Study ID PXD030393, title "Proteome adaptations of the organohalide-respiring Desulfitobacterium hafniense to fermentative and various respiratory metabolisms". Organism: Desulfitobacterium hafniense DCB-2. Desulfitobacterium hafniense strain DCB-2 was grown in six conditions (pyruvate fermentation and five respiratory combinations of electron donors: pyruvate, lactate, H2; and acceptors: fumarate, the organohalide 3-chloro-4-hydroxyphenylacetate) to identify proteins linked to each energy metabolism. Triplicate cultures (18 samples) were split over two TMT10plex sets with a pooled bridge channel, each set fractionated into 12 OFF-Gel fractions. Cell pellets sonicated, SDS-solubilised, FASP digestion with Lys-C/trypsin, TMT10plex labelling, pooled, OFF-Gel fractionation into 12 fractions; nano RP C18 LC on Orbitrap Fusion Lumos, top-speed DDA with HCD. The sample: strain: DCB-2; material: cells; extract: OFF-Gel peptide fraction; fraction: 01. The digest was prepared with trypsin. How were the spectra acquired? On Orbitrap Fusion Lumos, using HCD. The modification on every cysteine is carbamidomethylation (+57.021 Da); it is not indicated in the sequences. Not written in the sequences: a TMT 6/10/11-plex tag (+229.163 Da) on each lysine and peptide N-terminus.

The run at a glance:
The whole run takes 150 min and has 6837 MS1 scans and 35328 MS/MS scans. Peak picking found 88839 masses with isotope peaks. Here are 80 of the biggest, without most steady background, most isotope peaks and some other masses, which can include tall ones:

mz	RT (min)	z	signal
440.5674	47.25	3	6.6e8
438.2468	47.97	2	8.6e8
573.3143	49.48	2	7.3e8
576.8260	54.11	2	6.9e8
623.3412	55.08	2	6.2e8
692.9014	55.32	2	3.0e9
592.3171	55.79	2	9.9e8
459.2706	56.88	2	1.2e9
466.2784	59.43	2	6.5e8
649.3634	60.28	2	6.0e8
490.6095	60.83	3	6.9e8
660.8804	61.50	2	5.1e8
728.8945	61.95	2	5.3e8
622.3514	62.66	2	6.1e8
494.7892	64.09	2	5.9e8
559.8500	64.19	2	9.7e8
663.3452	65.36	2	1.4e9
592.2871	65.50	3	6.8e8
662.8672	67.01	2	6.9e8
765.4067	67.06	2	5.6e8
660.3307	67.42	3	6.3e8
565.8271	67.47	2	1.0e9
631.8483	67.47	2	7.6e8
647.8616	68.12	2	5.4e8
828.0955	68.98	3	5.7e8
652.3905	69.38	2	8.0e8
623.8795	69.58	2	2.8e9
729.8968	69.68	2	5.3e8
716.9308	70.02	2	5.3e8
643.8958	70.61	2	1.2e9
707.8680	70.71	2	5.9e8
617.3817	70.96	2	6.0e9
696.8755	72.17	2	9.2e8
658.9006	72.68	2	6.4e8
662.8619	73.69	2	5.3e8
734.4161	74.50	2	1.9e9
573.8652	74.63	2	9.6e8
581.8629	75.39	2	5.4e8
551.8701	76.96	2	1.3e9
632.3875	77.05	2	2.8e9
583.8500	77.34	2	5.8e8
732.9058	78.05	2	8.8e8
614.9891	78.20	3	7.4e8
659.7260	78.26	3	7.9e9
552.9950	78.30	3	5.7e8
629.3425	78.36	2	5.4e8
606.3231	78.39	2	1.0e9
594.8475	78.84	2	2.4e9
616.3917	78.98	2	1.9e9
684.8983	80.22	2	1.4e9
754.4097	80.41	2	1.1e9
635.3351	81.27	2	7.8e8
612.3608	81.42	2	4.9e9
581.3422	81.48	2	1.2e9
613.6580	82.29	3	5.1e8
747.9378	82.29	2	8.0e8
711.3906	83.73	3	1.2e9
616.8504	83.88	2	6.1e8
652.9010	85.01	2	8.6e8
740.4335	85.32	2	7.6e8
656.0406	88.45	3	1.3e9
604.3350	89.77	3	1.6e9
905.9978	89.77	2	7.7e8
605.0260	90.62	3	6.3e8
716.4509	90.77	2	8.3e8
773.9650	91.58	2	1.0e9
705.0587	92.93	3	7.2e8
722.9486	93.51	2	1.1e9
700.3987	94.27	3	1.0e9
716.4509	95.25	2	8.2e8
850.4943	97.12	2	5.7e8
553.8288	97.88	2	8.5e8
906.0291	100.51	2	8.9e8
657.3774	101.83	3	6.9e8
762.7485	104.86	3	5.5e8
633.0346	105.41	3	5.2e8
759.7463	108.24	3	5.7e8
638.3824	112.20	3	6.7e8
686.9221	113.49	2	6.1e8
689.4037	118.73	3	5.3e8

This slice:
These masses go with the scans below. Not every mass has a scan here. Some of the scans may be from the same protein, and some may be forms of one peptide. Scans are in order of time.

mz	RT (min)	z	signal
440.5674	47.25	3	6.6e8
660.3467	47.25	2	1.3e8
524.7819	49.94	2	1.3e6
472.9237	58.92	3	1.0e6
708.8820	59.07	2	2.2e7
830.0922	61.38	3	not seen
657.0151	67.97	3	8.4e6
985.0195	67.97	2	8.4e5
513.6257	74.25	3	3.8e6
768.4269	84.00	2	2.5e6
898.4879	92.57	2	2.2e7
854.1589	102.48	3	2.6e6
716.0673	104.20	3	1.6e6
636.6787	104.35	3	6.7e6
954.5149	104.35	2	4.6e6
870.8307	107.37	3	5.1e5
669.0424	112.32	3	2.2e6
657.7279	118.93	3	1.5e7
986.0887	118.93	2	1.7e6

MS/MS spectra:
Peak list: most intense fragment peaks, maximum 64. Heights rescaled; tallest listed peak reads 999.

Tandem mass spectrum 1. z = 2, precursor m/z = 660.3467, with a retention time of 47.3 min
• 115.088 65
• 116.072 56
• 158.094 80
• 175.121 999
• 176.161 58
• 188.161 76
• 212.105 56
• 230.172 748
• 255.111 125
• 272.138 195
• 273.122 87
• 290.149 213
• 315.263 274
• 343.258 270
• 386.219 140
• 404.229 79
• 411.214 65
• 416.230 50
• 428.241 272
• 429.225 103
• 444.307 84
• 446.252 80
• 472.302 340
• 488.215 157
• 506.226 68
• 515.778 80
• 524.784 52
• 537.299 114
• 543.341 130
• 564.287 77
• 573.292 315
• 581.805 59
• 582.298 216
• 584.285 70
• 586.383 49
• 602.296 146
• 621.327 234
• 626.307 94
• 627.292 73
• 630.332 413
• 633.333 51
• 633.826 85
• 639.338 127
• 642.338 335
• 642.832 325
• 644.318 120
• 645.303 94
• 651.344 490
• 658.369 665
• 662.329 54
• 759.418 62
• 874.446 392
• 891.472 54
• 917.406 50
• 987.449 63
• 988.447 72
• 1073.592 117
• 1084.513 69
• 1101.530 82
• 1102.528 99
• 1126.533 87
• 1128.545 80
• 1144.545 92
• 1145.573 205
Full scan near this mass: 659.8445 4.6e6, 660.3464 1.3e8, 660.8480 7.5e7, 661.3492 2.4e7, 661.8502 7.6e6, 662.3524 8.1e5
Interpretation: IEADTDRDR (confidence 99%)
Protein: ATP-dependent Clp protease proteolytic subunit 2 (clpP2, Q24S49)
Identified fragments: y1-NH3 158.094, y1 175.121, tag ion 230.172, y2-H2O 272.138, y2-NH3 273.122, y2 290.149, a1 315.263, b1 343.258, y3-H2O 428.241, y3-NH3 429.225, a2 444.307, y3 446.252, b2 472.302, internal-DTDR 488.215, b7++ 515.778, b3 543.341, b8-H2O++ 564.287, b8++ 573.292, y5-H2O 644.318, y5-NH3 645.303, precursor-H2O++ 651.344, b4 658.369, y5 662.329, b5 759.418, b6 874.446, b8-NH3 1128.545, b8 1145.573

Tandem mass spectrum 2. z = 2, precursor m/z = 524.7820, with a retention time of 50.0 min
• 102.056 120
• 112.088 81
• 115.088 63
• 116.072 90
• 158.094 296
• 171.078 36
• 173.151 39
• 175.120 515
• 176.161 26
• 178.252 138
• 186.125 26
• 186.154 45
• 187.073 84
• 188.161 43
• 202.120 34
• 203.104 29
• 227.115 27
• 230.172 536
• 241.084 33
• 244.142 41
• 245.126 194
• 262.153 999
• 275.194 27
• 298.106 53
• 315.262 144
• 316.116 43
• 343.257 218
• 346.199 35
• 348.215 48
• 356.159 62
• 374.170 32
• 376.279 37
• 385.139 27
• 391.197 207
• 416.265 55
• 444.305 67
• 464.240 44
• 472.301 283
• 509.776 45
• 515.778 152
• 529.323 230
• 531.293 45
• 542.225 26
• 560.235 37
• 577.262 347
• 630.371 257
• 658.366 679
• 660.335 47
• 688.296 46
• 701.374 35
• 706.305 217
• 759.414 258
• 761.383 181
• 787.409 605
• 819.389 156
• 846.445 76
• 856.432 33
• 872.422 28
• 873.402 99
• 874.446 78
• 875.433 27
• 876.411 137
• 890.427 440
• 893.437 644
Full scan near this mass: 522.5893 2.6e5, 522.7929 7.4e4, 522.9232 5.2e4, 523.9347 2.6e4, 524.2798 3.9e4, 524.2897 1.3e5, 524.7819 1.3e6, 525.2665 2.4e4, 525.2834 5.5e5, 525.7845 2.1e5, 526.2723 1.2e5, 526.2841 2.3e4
Compared with scan 1, this peptide measures about 271.13 Da lighter. Recurring here: scan 1's b1, b2, b4, b5, b6 and y1. Moved by the same mass: scan 1's y5 to 391.197 (y3 here).
Interpretation: IEADTDR (confidence 95%)
Protein: ATP-dependent Clp protease proteolytic subunit 2 (clpP2, Q24S49)
Identified fragments: E immonium 102.056, R-NH3 immonium 112.088, y1-NH3 158.094, y1 175.120, tag ion 230.172, internal-EAD-H2O 298.106, a1 315.262, internal-EAD 316.116, b1 343.257, y3-NH3 374.170, y3 391.197, a2 444.305, b2 472.301, precursor-H2O++ 515.778, y5-NH3 560.235, y5 577.262, a4 630.371, b4 658.366, y6-H2O 688.296, y6 706.305, b5 759.414, a6 846.445, b6-H2O 856.432, b6 874.446

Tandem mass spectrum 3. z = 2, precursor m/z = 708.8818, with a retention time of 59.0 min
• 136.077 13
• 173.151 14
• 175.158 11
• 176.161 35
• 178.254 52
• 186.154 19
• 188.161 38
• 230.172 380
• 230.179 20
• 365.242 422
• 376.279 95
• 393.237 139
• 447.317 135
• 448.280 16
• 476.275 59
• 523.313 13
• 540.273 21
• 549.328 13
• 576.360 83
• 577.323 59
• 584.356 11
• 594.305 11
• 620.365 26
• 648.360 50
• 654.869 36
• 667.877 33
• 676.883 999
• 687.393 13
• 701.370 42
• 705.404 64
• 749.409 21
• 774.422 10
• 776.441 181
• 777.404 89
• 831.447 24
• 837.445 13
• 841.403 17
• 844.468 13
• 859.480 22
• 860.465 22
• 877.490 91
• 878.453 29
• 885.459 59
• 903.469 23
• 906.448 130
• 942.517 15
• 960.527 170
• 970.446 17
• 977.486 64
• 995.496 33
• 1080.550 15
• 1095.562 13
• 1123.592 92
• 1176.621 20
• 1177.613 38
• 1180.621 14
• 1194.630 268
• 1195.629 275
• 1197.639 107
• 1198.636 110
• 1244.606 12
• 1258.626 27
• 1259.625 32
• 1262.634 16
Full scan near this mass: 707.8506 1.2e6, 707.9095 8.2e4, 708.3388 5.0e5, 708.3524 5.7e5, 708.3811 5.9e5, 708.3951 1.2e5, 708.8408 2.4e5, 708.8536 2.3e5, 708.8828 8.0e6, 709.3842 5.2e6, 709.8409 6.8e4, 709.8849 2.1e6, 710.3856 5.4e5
Interpretation: YM(ox)TAEEAK (confidence 99%)
Protein: ATP-dependent Clp protease proteolytic subunit 2 (clpP2, Q24S49)
Identified fragments: Y immonium 136.077, tag ion 230.172, a1 365.242, y1 376.279, b1 393.237, y2 447.317, b2-CH4SO 476.275, b2 540.273, y3 576.360, b3-CH4SO 577.323, b4-CH4SO 648.360, precursor-CH4SO++ 676.883, y4-H2O 687.393, y4 705.404, y5 776.441, b5-CH4SO 777.404, b5 841.403, y6-H2O 859.480, y6-NH3 860.465, y6 877.490, b6-CH4SO 906.448, y7-CH4SO 960.527, b6 970.446, b7-CH4SO 977.486

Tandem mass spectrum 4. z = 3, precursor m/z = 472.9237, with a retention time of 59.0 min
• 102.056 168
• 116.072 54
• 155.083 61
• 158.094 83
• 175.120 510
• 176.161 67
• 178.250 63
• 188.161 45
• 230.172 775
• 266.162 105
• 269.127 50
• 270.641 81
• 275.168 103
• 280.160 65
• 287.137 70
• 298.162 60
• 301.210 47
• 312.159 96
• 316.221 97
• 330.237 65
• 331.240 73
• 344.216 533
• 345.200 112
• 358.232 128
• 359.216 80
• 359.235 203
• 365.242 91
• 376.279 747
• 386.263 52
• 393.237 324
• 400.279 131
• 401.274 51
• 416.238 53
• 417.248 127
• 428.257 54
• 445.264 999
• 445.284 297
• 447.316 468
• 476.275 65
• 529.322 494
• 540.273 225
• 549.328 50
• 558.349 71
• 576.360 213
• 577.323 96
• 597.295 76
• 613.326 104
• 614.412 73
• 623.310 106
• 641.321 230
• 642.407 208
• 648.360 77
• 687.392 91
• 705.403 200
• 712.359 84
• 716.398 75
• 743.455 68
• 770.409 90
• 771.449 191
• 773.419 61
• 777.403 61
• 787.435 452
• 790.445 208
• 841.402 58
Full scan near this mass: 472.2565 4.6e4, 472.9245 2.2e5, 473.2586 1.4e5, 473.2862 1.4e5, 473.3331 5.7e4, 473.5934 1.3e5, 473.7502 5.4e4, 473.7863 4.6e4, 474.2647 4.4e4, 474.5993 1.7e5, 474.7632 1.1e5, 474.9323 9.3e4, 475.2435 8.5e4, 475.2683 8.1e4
The same neutral mass as scan 3, in a different charge state and at about the same time. Recurring here: that scan's b1, b2, b5, y1, y2, y3 and y4.
Interpretation: YM(ox)TAEEAK (confidence 99%)
Protein: ATP-dependent Clp protease proteolytic subunit 2 (clpP2, Q24S49)
Identified fragments: E immonium 102.056, tag ion 230.172, a1 365.242, y1 376.279, b1 393.237, y2 447.316, b2-CH4SO 476.275, b2 540.273, y3-H2O 558.349, y3 576.360, b3-CH4SO 577.323, a3 613.326, b3-H2O 623.310, b3 641.321, b4-CH4SO 648.360, y4-H2O 687.392, y4 705.403, b4 712.359, b5-CH4SO 777.403, b5 841.402

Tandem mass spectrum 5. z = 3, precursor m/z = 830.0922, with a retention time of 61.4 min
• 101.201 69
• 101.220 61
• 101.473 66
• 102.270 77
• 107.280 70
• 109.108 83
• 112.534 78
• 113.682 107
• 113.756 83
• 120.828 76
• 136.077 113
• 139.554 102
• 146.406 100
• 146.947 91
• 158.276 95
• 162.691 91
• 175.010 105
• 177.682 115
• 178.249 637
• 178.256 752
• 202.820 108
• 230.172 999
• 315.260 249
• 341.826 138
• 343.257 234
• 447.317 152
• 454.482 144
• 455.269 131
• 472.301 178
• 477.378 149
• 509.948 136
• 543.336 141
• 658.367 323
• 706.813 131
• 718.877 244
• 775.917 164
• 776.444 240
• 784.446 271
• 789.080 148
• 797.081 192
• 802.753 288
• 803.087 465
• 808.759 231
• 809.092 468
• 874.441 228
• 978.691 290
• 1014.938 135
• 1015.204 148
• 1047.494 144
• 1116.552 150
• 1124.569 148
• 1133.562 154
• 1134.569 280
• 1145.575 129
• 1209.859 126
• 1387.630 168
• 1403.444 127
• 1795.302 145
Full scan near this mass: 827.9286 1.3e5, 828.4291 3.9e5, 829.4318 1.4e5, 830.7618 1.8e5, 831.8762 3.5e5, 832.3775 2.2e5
Compared with scan 1, the neutral mass is about 1168.58 Da heavier. Shared peaks include scan 1's b1, b2, b3, b4, b6 and b8.
Interpretation: IEADTDRDRYM(ox)TAEEAK (confidence 90%)
Protein: ATP-dependent Clp protease proteolytic subunit 2 (clpP2, Q24S49)
Identified fragments: Y immonium 136.077, tag ion 230.172, a1 315.260, b1 343.257, y2 447.317, b2 472.301, b3 543.336, b4 658.367, y5 776.444, precursor-CH4SO+++ 808.759, precursor-CH4SO+++ 13C 809.092, b6 874.441, b8 1145.575

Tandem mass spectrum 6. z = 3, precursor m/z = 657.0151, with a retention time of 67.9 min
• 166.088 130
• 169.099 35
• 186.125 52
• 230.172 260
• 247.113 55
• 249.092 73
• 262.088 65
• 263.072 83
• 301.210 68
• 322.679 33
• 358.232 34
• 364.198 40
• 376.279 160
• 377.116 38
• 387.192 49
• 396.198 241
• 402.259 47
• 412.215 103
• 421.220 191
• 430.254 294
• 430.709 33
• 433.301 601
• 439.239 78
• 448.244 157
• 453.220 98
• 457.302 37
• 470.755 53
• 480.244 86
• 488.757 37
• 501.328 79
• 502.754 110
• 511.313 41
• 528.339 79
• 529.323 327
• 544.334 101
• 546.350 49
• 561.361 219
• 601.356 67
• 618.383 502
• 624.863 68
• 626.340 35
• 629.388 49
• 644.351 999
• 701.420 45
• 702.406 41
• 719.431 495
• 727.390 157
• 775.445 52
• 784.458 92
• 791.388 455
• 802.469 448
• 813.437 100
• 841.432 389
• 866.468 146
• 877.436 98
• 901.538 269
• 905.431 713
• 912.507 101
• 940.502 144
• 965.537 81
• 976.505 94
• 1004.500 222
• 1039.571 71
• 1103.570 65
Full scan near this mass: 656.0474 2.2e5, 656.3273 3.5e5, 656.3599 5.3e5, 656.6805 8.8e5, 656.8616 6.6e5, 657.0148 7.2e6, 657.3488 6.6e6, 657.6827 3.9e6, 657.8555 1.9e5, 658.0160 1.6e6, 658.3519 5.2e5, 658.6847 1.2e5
Interpretation: AEVDM(ox)NVVM(ox)TGQGK (confidence 99%)
Protein: Ribonuclease PH (rph, B8FVJ2)
Identified fragments: tag ion 230.172, internal-VM(ox) 247.113, internal-M(ox)T 249.092, internal-M(ox)N 262.088, internal-DM(ox) 263.072, b1 301.210, y1 376.279, internal-DM(ox)N 377.116, a2 402.259, b2 430.254, y2 433.301, a3 501.328, b3-H2O 511.313, b3 529.323, y3-NH3 544.334, y3 561.361, y4-NH3 601.356, y4 618.383, b4-H2O 626.340, b4 644.351, y5-H2O 701.420, y5-NH3 702.406, y5 719.431, b5-CH4SO 727.390, b5 791.388, y6-CH4SO 802.469, b6-CH4SO 841.432, y6 866.468, a6 877.436, y7-CH4SO 901.538, b6 905.431, b7-CH4SO 940.502, y7 965.537, a7 976.505, b7 1004.500, b8-CH4SO 1039.571, b8 1103.570

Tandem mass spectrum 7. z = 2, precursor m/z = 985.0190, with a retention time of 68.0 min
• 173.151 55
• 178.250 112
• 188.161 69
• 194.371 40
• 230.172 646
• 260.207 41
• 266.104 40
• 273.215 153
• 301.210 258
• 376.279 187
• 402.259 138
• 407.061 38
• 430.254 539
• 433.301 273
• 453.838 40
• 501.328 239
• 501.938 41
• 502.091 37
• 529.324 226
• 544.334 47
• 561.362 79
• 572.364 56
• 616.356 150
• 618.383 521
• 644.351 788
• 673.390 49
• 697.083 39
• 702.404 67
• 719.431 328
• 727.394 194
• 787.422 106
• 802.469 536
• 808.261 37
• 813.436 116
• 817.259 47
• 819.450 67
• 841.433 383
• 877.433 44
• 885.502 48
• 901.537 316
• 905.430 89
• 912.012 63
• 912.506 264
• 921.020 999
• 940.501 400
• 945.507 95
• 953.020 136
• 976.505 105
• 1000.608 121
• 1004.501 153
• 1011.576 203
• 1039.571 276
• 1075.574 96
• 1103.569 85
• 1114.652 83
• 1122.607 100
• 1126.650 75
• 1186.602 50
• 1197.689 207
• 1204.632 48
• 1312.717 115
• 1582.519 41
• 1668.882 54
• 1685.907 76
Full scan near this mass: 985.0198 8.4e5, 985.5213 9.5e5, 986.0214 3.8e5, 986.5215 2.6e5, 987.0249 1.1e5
Same neutral mass as scan 6, in a different charge state and at about the same time. The peaks in common include scan 6's b6, b7, b8, y1, y2, y3, y4 and y5.
Interpretation: AEVDM(ox)NVVM(ox)TGQGK (confidence 99%)
Protein: Ribonuclease PH (rph, B8FVJ2)
Identified fragments: tag ion 230.172, a1 273.215, b1 301.210, y1 376.279, a2 402.259, b2 430.254, y2 433.301, a3 501.328, b3 529.324, y3-NH3 544.334, y3 561.362, a4 616.356, y4 618.383, b4 644.351, y5-NH3 702.404, y5 719.431, b5-CH4SO 727.394, y6-CH4SO 802.469, b6-CH4SO 841.433, a6 877.433, y7-CH4SO 901.537, b6 905.430, b7-CH4SO 940.501, precursor-CH4SO++ 953.020, precursor-NH3++ 976.505, y8-CH4SO 1000.608, b7 1004.501, b8-CH4SO 1039.571, a8 1075.574, b8 1103.569, y9-CH4SO 1114.652, b9-CH4SO 1186.602

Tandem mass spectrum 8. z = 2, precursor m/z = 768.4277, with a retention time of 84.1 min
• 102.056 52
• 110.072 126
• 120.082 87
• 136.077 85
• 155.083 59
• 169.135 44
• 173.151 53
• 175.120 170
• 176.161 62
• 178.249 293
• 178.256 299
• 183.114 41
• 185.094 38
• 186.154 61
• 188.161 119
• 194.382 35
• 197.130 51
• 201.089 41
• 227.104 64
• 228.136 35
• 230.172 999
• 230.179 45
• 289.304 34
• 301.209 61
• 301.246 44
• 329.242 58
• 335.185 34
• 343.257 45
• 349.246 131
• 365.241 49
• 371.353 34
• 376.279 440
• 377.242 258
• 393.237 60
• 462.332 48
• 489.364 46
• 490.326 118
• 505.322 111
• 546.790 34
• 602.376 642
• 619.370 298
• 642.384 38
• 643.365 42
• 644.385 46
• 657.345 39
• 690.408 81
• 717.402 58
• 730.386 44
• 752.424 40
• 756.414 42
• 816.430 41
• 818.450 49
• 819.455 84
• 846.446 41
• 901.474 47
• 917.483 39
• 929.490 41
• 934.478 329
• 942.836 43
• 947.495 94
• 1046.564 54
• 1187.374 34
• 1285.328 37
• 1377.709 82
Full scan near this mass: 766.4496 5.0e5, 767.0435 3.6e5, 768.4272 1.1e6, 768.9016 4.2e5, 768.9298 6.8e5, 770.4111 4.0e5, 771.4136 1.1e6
Interpretation: FLEAEDPEK (confidence 99%)
Protein: ATP-dependent Clp protease proteolytic subunit 2 (clpP2, Q24S49)
Identified fragments: E immonium 102.056, F immonium 120.082, internal-EA 201.089, internal-PE 227.104, tag ion 230.172, a1 349.246, y1 376.279, b1 377.242, a2 462.332, b2 490.326, y2 505.322, y3 602.376, b3 619.370, b4 690.408, y4 717.402, b5 819.455, y5 846.446, y6 917.483, b6 934.478

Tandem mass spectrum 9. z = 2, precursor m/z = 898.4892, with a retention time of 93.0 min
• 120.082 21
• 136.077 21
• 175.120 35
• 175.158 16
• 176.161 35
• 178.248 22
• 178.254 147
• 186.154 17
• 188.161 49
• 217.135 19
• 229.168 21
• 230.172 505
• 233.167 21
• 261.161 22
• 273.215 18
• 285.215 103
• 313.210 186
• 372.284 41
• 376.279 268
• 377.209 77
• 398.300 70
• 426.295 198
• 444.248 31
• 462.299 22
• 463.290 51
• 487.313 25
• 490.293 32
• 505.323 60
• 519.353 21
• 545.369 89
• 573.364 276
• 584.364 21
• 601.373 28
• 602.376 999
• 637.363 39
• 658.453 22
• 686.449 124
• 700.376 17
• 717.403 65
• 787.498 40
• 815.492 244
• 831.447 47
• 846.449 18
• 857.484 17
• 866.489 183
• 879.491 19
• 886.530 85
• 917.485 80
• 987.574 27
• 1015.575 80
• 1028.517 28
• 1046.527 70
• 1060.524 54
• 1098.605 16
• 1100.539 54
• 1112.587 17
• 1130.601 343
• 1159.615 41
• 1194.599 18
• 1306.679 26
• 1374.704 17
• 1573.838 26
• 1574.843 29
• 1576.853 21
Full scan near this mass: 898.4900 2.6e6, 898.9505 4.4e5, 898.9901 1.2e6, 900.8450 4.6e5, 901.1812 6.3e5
Relative to scan 8, the neutral mass is about 260.12 Da heavier. The peaks in common include scan 8's y1, y2, y3, y4, y5 and y6. Moved by the same mass: scan 8's b1 to 637.363 (b3 here), b3 to 879.491 (b5 here), b6 to 1194.599 (b8 here).
Interpretation: M(ox)LFLEAEDPEK (confidence 99%)
Protein: ATP-dependent Clp protease proteolytic subunit 2 (clpP2, Q24S49)
Identified fragments: F immonium 120.082, tag ion 230.172, y1 376.279, b1 377.209, b2-CH4SO 426.295, a2 462.299, y2-H2O 487.313, b2 490.293, y2 505.323, b3-CH4SO 573.364, y3-H2O 584.364, y3 602.376, b3 637.363, b4-CH4SO 686.449, y4-NH3 700.376, y4 717.403, b5-CH4SO 815.492, y5 846.449, precursor-CH4SO++ 866.489, b5 879.491, b6-CH4SO 886.530, y6 917.485, b7-CH4SO 1015.575, y7-H2O 1028.517, y7 1046.527, b8-CH4SO 1130.601, y8 1159.615, b8 1194.599, y9 1306.679

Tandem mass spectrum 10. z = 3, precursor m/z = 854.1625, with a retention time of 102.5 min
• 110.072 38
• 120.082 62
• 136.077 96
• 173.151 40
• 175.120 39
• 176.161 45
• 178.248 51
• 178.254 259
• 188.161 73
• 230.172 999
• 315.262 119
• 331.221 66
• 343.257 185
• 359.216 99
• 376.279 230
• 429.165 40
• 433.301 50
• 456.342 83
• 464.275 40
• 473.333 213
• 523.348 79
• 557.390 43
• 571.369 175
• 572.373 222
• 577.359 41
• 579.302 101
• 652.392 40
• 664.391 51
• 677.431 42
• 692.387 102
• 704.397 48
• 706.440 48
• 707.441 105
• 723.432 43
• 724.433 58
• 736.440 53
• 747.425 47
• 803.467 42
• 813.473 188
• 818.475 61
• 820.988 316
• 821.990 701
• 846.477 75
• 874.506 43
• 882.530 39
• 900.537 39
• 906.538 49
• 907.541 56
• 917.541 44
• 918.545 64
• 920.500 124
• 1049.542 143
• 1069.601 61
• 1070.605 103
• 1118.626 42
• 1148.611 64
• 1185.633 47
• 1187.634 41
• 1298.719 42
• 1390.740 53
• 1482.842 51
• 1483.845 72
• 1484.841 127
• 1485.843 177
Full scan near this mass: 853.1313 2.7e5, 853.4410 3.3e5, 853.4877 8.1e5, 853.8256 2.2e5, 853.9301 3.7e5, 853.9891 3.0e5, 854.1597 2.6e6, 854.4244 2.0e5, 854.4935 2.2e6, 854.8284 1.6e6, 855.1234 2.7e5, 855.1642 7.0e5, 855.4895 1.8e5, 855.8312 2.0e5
Interpretation: EYGLIDEVLEKPNQ(deam)PK (confidence 75%); or EYGLIDEVLEKPN(deam)QPK (confidence 20%)
Protein: ATP-dependent Clp protease proteolytic subunit 2 (clpP2, Q24S49)
Identified fragments, assuming the first: Y immonium 136.077, tag ion 230.172, a1 331.221, b1 359.216, y1 376.279, y2 473.333, y6-NH3++ 577.359, b3 579.302, a4 664.391, b4 692.387, y5 813.473, y10++ 820.988, b11++ 874.506, b6 920.500, b7 1049.542, b8 1148.611, b10 1390.740

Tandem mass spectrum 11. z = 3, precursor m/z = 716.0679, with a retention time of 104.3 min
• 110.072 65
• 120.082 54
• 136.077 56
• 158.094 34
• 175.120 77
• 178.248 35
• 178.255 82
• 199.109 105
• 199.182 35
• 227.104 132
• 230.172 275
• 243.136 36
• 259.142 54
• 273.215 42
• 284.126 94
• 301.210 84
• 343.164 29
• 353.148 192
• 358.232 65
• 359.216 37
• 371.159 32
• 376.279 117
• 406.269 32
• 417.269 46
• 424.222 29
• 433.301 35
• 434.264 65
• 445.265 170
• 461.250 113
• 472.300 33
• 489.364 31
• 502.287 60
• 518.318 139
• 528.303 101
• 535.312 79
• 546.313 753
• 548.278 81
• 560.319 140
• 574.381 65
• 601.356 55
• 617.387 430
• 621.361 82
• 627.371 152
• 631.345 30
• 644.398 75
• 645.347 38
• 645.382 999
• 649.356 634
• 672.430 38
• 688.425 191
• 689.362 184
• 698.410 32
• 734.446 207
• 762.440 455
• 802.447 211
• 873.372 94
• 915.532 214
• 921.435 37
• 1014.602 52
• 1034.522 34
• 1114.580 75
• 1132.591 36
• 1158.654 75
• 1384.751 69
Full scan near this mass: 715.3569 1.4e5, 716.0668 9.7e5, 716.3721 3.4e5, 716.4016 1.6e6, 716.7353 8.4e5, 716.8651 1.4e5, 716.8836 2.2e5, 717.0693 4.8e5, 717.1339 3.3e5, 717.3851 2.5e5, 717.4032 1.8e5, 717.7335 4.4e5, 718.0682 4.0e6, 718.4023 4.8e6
Interpretation: GFTNIPEGSVLIEVGQTR (confidence 99%)
Protein: Ribonuclease PH (rph, B8FVJ2)
Identified fragments: F immonium 120.082, y1-NH3 158.094, y1 175.120, tag ion 230.172, y2-NH3 259.142, internal-PEG 284.126, internal-PEGS 371.159, a2 406.269, b2 434.264, y4 461.250, b3 535.312, y5 560.319, a4 621.361, b4-H2O 631.345, b4 649.356, y6 689.362, a5 734.446, b5 762.440, y7 802.447, y8 915.532, y9 1014.602, b9-H2O 1114.580, b9 1132.591, y11 1158.654, y13 1384.751

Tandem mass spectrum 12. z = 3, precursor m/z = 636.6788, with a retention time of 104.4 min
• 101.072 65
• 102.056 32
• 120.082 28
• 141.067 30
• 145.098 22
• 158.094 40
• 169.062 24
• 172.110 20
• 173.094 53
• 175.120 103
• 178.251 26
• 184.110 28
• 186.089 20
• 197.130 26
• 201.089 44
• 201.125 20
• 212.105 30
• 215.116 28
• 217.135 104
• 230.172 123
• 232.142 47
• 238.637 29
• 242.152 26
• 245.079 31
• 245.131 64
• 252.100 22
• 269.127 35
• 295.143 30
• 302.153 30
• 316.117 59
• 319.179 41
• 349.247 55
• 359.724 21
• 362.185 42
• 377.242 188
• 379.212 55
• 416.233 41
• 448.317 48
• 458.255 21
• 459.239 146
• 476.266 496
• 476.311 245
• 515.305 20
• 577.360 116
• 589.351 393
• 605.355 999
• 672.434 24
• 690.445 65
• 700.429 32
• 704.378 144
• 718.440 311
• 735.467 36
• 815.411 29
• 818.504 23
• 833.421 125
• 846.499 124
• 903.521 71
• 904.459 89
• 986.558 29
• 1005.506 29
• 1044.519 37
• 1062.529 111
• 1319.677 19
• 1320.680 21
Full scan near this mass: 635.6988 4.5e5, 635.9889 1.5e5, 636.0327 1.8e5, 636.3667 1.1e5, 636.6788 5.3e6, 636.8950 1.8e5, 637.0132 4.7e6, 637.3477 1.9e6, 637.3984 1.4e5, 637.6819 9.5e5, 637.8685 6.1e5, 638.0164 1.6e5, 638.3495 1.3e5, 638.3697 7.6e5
Interpretation: FVEIQGTAEDIPFGR (confidence 99%)
Protein: Ribonuclease PH (rph, B8FVJ2)
Identified fragments: Q immonium 101.072, E immonium 102.056, F immonium 120.082, internal-TA-CO 145.098, y1-NH3 158.094, internal-TA 173.094, y1 175.120, internal-QG 186.089, internal-AE 201.089, y2-NH3 215.116, internal-PF-CO 217.135, tag ion 230.172, y2 232.142, y4++ 238.637, internal-IQ 242.152, internal-ED 245.079, internal-PF 245.131, internal-PFG 302.153, internal-AED 316.117, a1 349.247, y3-NH3 362.185, b1 377.242, y3 379.212, a2 448.317, y4-H2O 458.255, y4-NH3 459.239, y4 476.266, b2 476.311, a3 577.360, y5 589.351, b3 605.355, a4 690.445, b4-H2O 700.429, y6 704.378, b4 718.440, y7-H2O 815.411, a5 818.504, y7 833.421, b5 846.499, b6 903.521, y8 904.459, b7-H2O 986.558, y9 1005.506, y10-H2O 1044.519, y10 1062.529, b10 1319.677, b10 13C 1320.680

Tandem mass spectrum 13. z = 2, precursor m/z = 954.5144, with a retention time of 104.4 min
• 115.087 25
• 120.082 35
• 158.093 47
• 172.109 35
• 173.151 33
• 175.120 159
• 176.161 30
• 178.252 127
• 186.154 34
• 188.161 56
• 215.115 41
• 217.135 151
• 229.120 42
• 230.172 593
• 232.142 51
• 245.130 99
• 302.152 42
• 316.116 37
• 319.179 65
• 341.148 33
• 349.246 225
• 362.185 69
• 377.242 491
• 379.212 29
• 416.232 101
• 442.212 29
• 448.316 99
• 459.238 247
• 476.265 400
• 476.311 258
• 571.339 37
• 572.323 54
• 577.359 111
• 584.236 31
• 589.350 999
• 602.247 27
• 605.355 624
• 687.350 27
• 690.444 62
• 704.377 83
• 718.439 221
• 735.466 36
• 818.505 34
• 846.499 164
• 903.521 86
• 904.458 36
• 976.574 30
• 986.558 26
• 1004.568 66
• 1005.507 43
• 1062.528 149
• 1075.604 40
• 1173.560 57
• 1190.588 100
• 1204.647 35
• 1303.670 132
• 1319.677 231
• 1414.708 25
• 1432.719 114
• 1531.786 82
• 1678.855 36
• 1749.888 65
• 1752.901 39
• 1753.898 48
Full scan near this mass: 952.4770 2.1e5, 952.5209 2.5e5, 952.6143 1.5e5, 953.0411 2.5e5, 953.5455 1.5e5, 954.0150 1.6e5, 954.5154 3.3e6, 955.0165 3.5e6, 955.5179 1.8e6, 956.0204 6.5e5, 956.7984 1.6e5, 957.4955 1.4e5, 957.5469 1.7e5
The same neutral mass as scan 12, in a different charge state and at about the same time. Shared peaks include scan 12's y2, y3, y4, y5, y6, y8, y9 and y10.
Interpretation: FVEIQGTAEDIPFGR (confidence 99%)
Protein: Ribonuclease PH (rph, B8FVJ2)
Identified fragments: F immonium 120.082, y1-NH3 158.093, y1 175.120, y2-NH3 215.115, internal-PF-CO 217.135, internal-VE 229.120, tag ion 230.172, y2 232.142, internal-PF 245.130, internal-PFG 302.152, internal-AED 316.116, a1 349.246, y3-NH3 362.185, b1 377.242, y3 379.212, a2 448.316, y4-NH3 459.238, y4 476.265, b2 476.311, y5-NH3 572.323, a3 577.359, y5 589.350, b3 605.355, y6-NH3 687.350, a4 690.444, y6 704.377, b4 718.439, a5 818.505, b5 846.499, b6 903.521, y8 904.458, a7 976.574, b7-H2O 986.558, b7 1004.568, y9 1005.507, y10 1062.528, b8 1075.604, y11-NH3 1173.560, y11 1190.588, b9 1204.647, y12 1303.670, b10 1319.677, y13-H2O 1414.708, y13 1432.719, y14 1531.786

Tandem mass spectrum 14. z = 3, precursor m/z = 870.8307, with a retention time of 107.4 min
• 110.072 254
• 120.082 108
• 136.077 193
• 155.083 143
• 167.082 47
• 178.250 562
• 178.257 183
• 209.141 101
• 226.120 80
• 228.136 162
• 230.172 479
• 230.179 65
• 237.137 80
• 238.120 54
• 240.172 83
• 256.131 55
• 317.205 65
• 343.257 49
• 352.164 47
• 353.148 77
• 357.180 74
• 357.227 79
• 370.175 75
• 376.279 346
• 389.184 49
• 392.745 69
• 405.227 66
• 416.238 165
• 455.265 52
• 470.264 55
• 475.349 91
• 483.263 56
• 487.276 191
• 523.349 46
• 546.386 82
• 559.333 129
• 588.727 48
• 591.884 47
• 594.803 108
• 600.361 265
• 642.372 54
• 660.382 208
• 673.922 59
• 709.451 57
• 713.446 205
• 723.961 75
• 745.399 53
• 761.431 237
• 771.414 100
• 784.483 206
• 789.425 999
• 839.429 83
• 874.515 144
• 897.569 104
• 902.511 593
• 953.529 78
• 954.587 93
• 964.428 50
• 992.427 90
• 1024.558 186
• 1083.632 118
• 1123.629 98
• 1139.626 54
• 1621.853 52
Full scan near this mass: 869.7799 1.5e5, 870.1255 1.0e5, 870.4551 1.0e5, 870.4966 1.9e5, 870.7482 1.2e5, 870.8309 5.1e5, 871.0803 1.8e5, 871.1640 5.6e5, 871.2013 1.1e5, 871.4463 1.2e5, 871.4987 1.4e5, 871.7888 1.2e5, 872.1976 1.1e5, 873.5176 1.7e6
Interpretation: ADAIIALGEPGIHVADEYAVK (confidence 99%)
Protein: Flavocytochrome c (Dhaf_3768, B8FRM4)
Identified fragments: H immonium 110.072, Y immonium 136.077, tag ion 230.172, y1 376.279, internal-PGIH 405.227, b2 416.238, y2 475.349, b3 487.276, y3 546.386, b4 600.361, y4 709.451, b5 713.446, b6 784.483, b7 897.569, y6 953.529, b8 954.587, y7 1024.558, b9 1083.632, y8 1123.629

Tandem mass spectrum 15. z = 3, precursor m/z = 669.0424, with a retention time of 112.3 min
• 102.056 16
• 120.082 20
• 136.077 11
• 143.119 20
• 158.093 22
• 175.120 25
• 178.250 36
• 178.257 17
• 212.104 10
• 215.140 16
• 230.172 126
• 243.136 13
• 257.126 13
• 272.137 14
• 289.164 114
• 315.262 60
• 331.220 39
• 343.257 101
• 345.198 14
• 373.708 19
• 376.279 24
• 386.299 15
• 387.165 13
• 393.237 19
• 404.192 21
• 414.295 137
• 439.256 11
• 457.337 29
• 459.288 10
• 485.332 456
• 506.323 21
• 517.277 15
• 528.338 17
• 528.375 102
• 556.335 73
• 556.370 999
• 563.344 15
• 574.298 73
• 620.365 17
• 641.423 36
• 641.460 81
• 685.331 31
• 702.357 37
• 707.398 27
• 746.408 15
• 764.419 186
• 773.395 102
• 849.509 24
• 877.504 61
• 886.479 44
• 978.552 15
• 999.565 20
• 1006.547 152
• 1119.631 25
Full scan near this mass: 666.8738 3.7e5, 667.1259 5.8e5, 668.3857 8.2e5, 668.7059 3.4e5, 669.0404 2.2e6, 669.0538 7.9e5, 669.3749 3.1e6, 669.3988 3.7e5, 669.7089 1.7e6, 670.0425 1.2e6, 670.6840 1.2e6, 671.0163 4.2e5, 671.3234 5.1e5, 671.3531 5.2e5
Interpretation: YLGGSGIELLAQGIDGGR (confidence 99%)
Protein: 3'-5' exonuclease DinG (dinG, B8FZZ1)
Identified fragments: E immonium 102.056, Y immonium 136.077, y1-NH3 158.093, y1 175.120, tag ion 230.172, internal-AQG 257.126, y3-NH3 272.137, y3 289.164, y4-NH3 387.165, b1 393.237, y4 404.192, b2 506.323, y5 517.277, b3 563.344, y6 574.298, b4 620.365, y7-NH3 685.331, y7 702.357, b5 707.398, b6-H2O 746.408, b6 764.419, y8 773.395, a7 849.509, b7 877.504, y9 886.479, a8 978.552, y10 999.565, b8 1006.547, b9 1119.631

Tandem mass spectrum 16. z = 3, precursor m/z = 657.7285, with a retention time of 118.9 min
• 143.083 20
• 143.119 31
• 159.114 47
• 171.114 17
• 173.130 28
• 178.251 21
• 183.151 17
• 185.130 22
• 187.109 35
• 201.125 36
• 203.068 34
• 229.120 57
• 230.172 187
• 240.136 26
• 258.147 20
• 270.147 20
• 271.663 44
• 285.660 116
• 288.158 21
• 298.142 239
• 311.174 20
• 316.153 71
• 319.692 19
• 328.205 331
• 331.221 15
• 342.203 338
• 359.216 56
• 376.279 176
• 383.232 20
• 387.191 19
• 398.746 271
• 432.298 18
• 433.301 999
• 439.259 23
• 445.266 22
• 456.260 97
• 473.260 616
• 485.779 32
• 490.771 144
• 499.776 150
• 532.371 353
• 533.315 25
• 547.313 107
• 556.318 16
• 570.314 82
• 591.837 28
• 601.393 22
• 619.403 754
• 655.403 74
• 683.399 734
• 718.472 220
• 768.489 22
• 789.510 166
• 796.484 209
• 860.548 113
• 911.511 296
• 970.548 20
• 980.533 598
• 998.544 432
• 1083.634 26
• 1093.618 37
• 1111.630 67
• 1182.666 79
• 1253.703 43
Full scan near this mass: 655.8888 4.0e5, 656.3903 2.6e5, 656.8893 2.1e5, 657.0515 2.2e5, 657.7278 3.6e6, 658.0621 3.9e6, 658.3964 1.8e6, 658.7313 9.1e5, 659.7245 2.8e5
Interpretation: ENPILDSLAAVSVGK (confidence 99%)
Protein: Ribonuclease PH (rph, B8FVJ2)
Identified fragments: internal-AA 143.083, internal-AV-CO 143.119, internal-VS-CO 159.114, internal-AV 171.114, internal-SL-CO 173.130, internal-LA 185.130, internal-VS 187.109, internal-SL 201.125, internal-DS 203.068, internal-LD 229.120, tag ion 230.172, internal-AVS-H2O 240.136, internal-AVS 258.147, internal-LDS-H2O 298.142, internal-LDS 316.153, a1 331.221, internal-ILD 342.203, b1 359.216, y1 376.279, internal-DSLA 387.191, y2 433.301, internal-PILD 439.259, a2 445.266, b2 473.260, y3 532.371, b3 570.314, y4-H2O 601.393, y4 619.403, a4 655.403, b4 683.399, y5 718.472, a5 768.489, y6 789.510, b5 796.484, y7 860.548, b6 911.511, a7 970.548, b7-H2O 980.533, b7 998.544, a8 1083.634, b8-H2O 1093.618, b8 1111.630, b9 1182.666, b10 1253.703

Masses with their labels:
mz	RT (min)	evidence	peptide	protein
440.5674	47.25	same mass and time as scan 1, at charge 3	IEADTDRDR	clpP2
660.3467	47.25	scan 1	IEADTDRDR	clpP2
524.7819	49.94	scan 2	IEADTDR	clpP2
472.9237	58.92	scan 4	YM(ox)TAEEAK	clpP2
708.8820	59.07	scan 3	YM(ox)TAEEAK	clpP2
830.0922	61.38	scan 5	IEADTDRDRYM(ox)TAEEAK	clpP2
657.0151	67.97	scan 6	AEVDM(ox)NVVM(ox)TGQGK	rph
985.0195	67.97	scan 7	AEVDM(ox)NVVM(ox)TGQGK	rph
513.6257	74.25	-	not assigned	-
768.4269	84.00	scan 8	FLEAEDPEK	clpP2
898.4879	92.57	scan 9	M(ox)LFLEAEDPEK	clpP2
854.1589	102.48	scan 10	EYGLIDEVLEKPNQ(deam)PK (site uncertain)	clpP2
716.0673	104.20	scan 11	GFTNIPEGSVLIEVGQTR	rph
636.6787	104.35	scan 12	FVEIQGTAEDIPFGR	rph
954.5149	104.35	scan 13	FVEIQGTAEDIPFGR	rph
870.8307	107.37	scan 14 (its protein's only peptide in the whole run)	ADAIIALGEPGIHVADEYAVK	Flavocytochrome c (B8FRM4) (rests on one peptide)
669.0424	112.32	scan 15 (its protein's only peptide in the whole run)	YLGGSGIELLAQGIDGGR	dinG (rests on one peptide)
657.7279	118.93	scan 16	ENPILDSLAAVSVGK	rph
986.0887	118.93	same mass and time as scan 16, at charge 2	ENPILDSLAAVSVGK	rph

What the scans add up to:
- Scans 1, 2, 3, 4, 5, 8, 9 and 10: 7 peptides of ATP-dependent Clp protease proteolytic subunit 2 (clpP2, Q24S49). These scans cover residues 49-59 and 169-201 of its 202 residues.
- Scans 6, 7, 11, 12, 13 and 16: 4 peptides of Ribonuclease PH (rph, B8FVJ2). These scans cover residues 20-37, 153-167 and 184-212 of its 247 residues.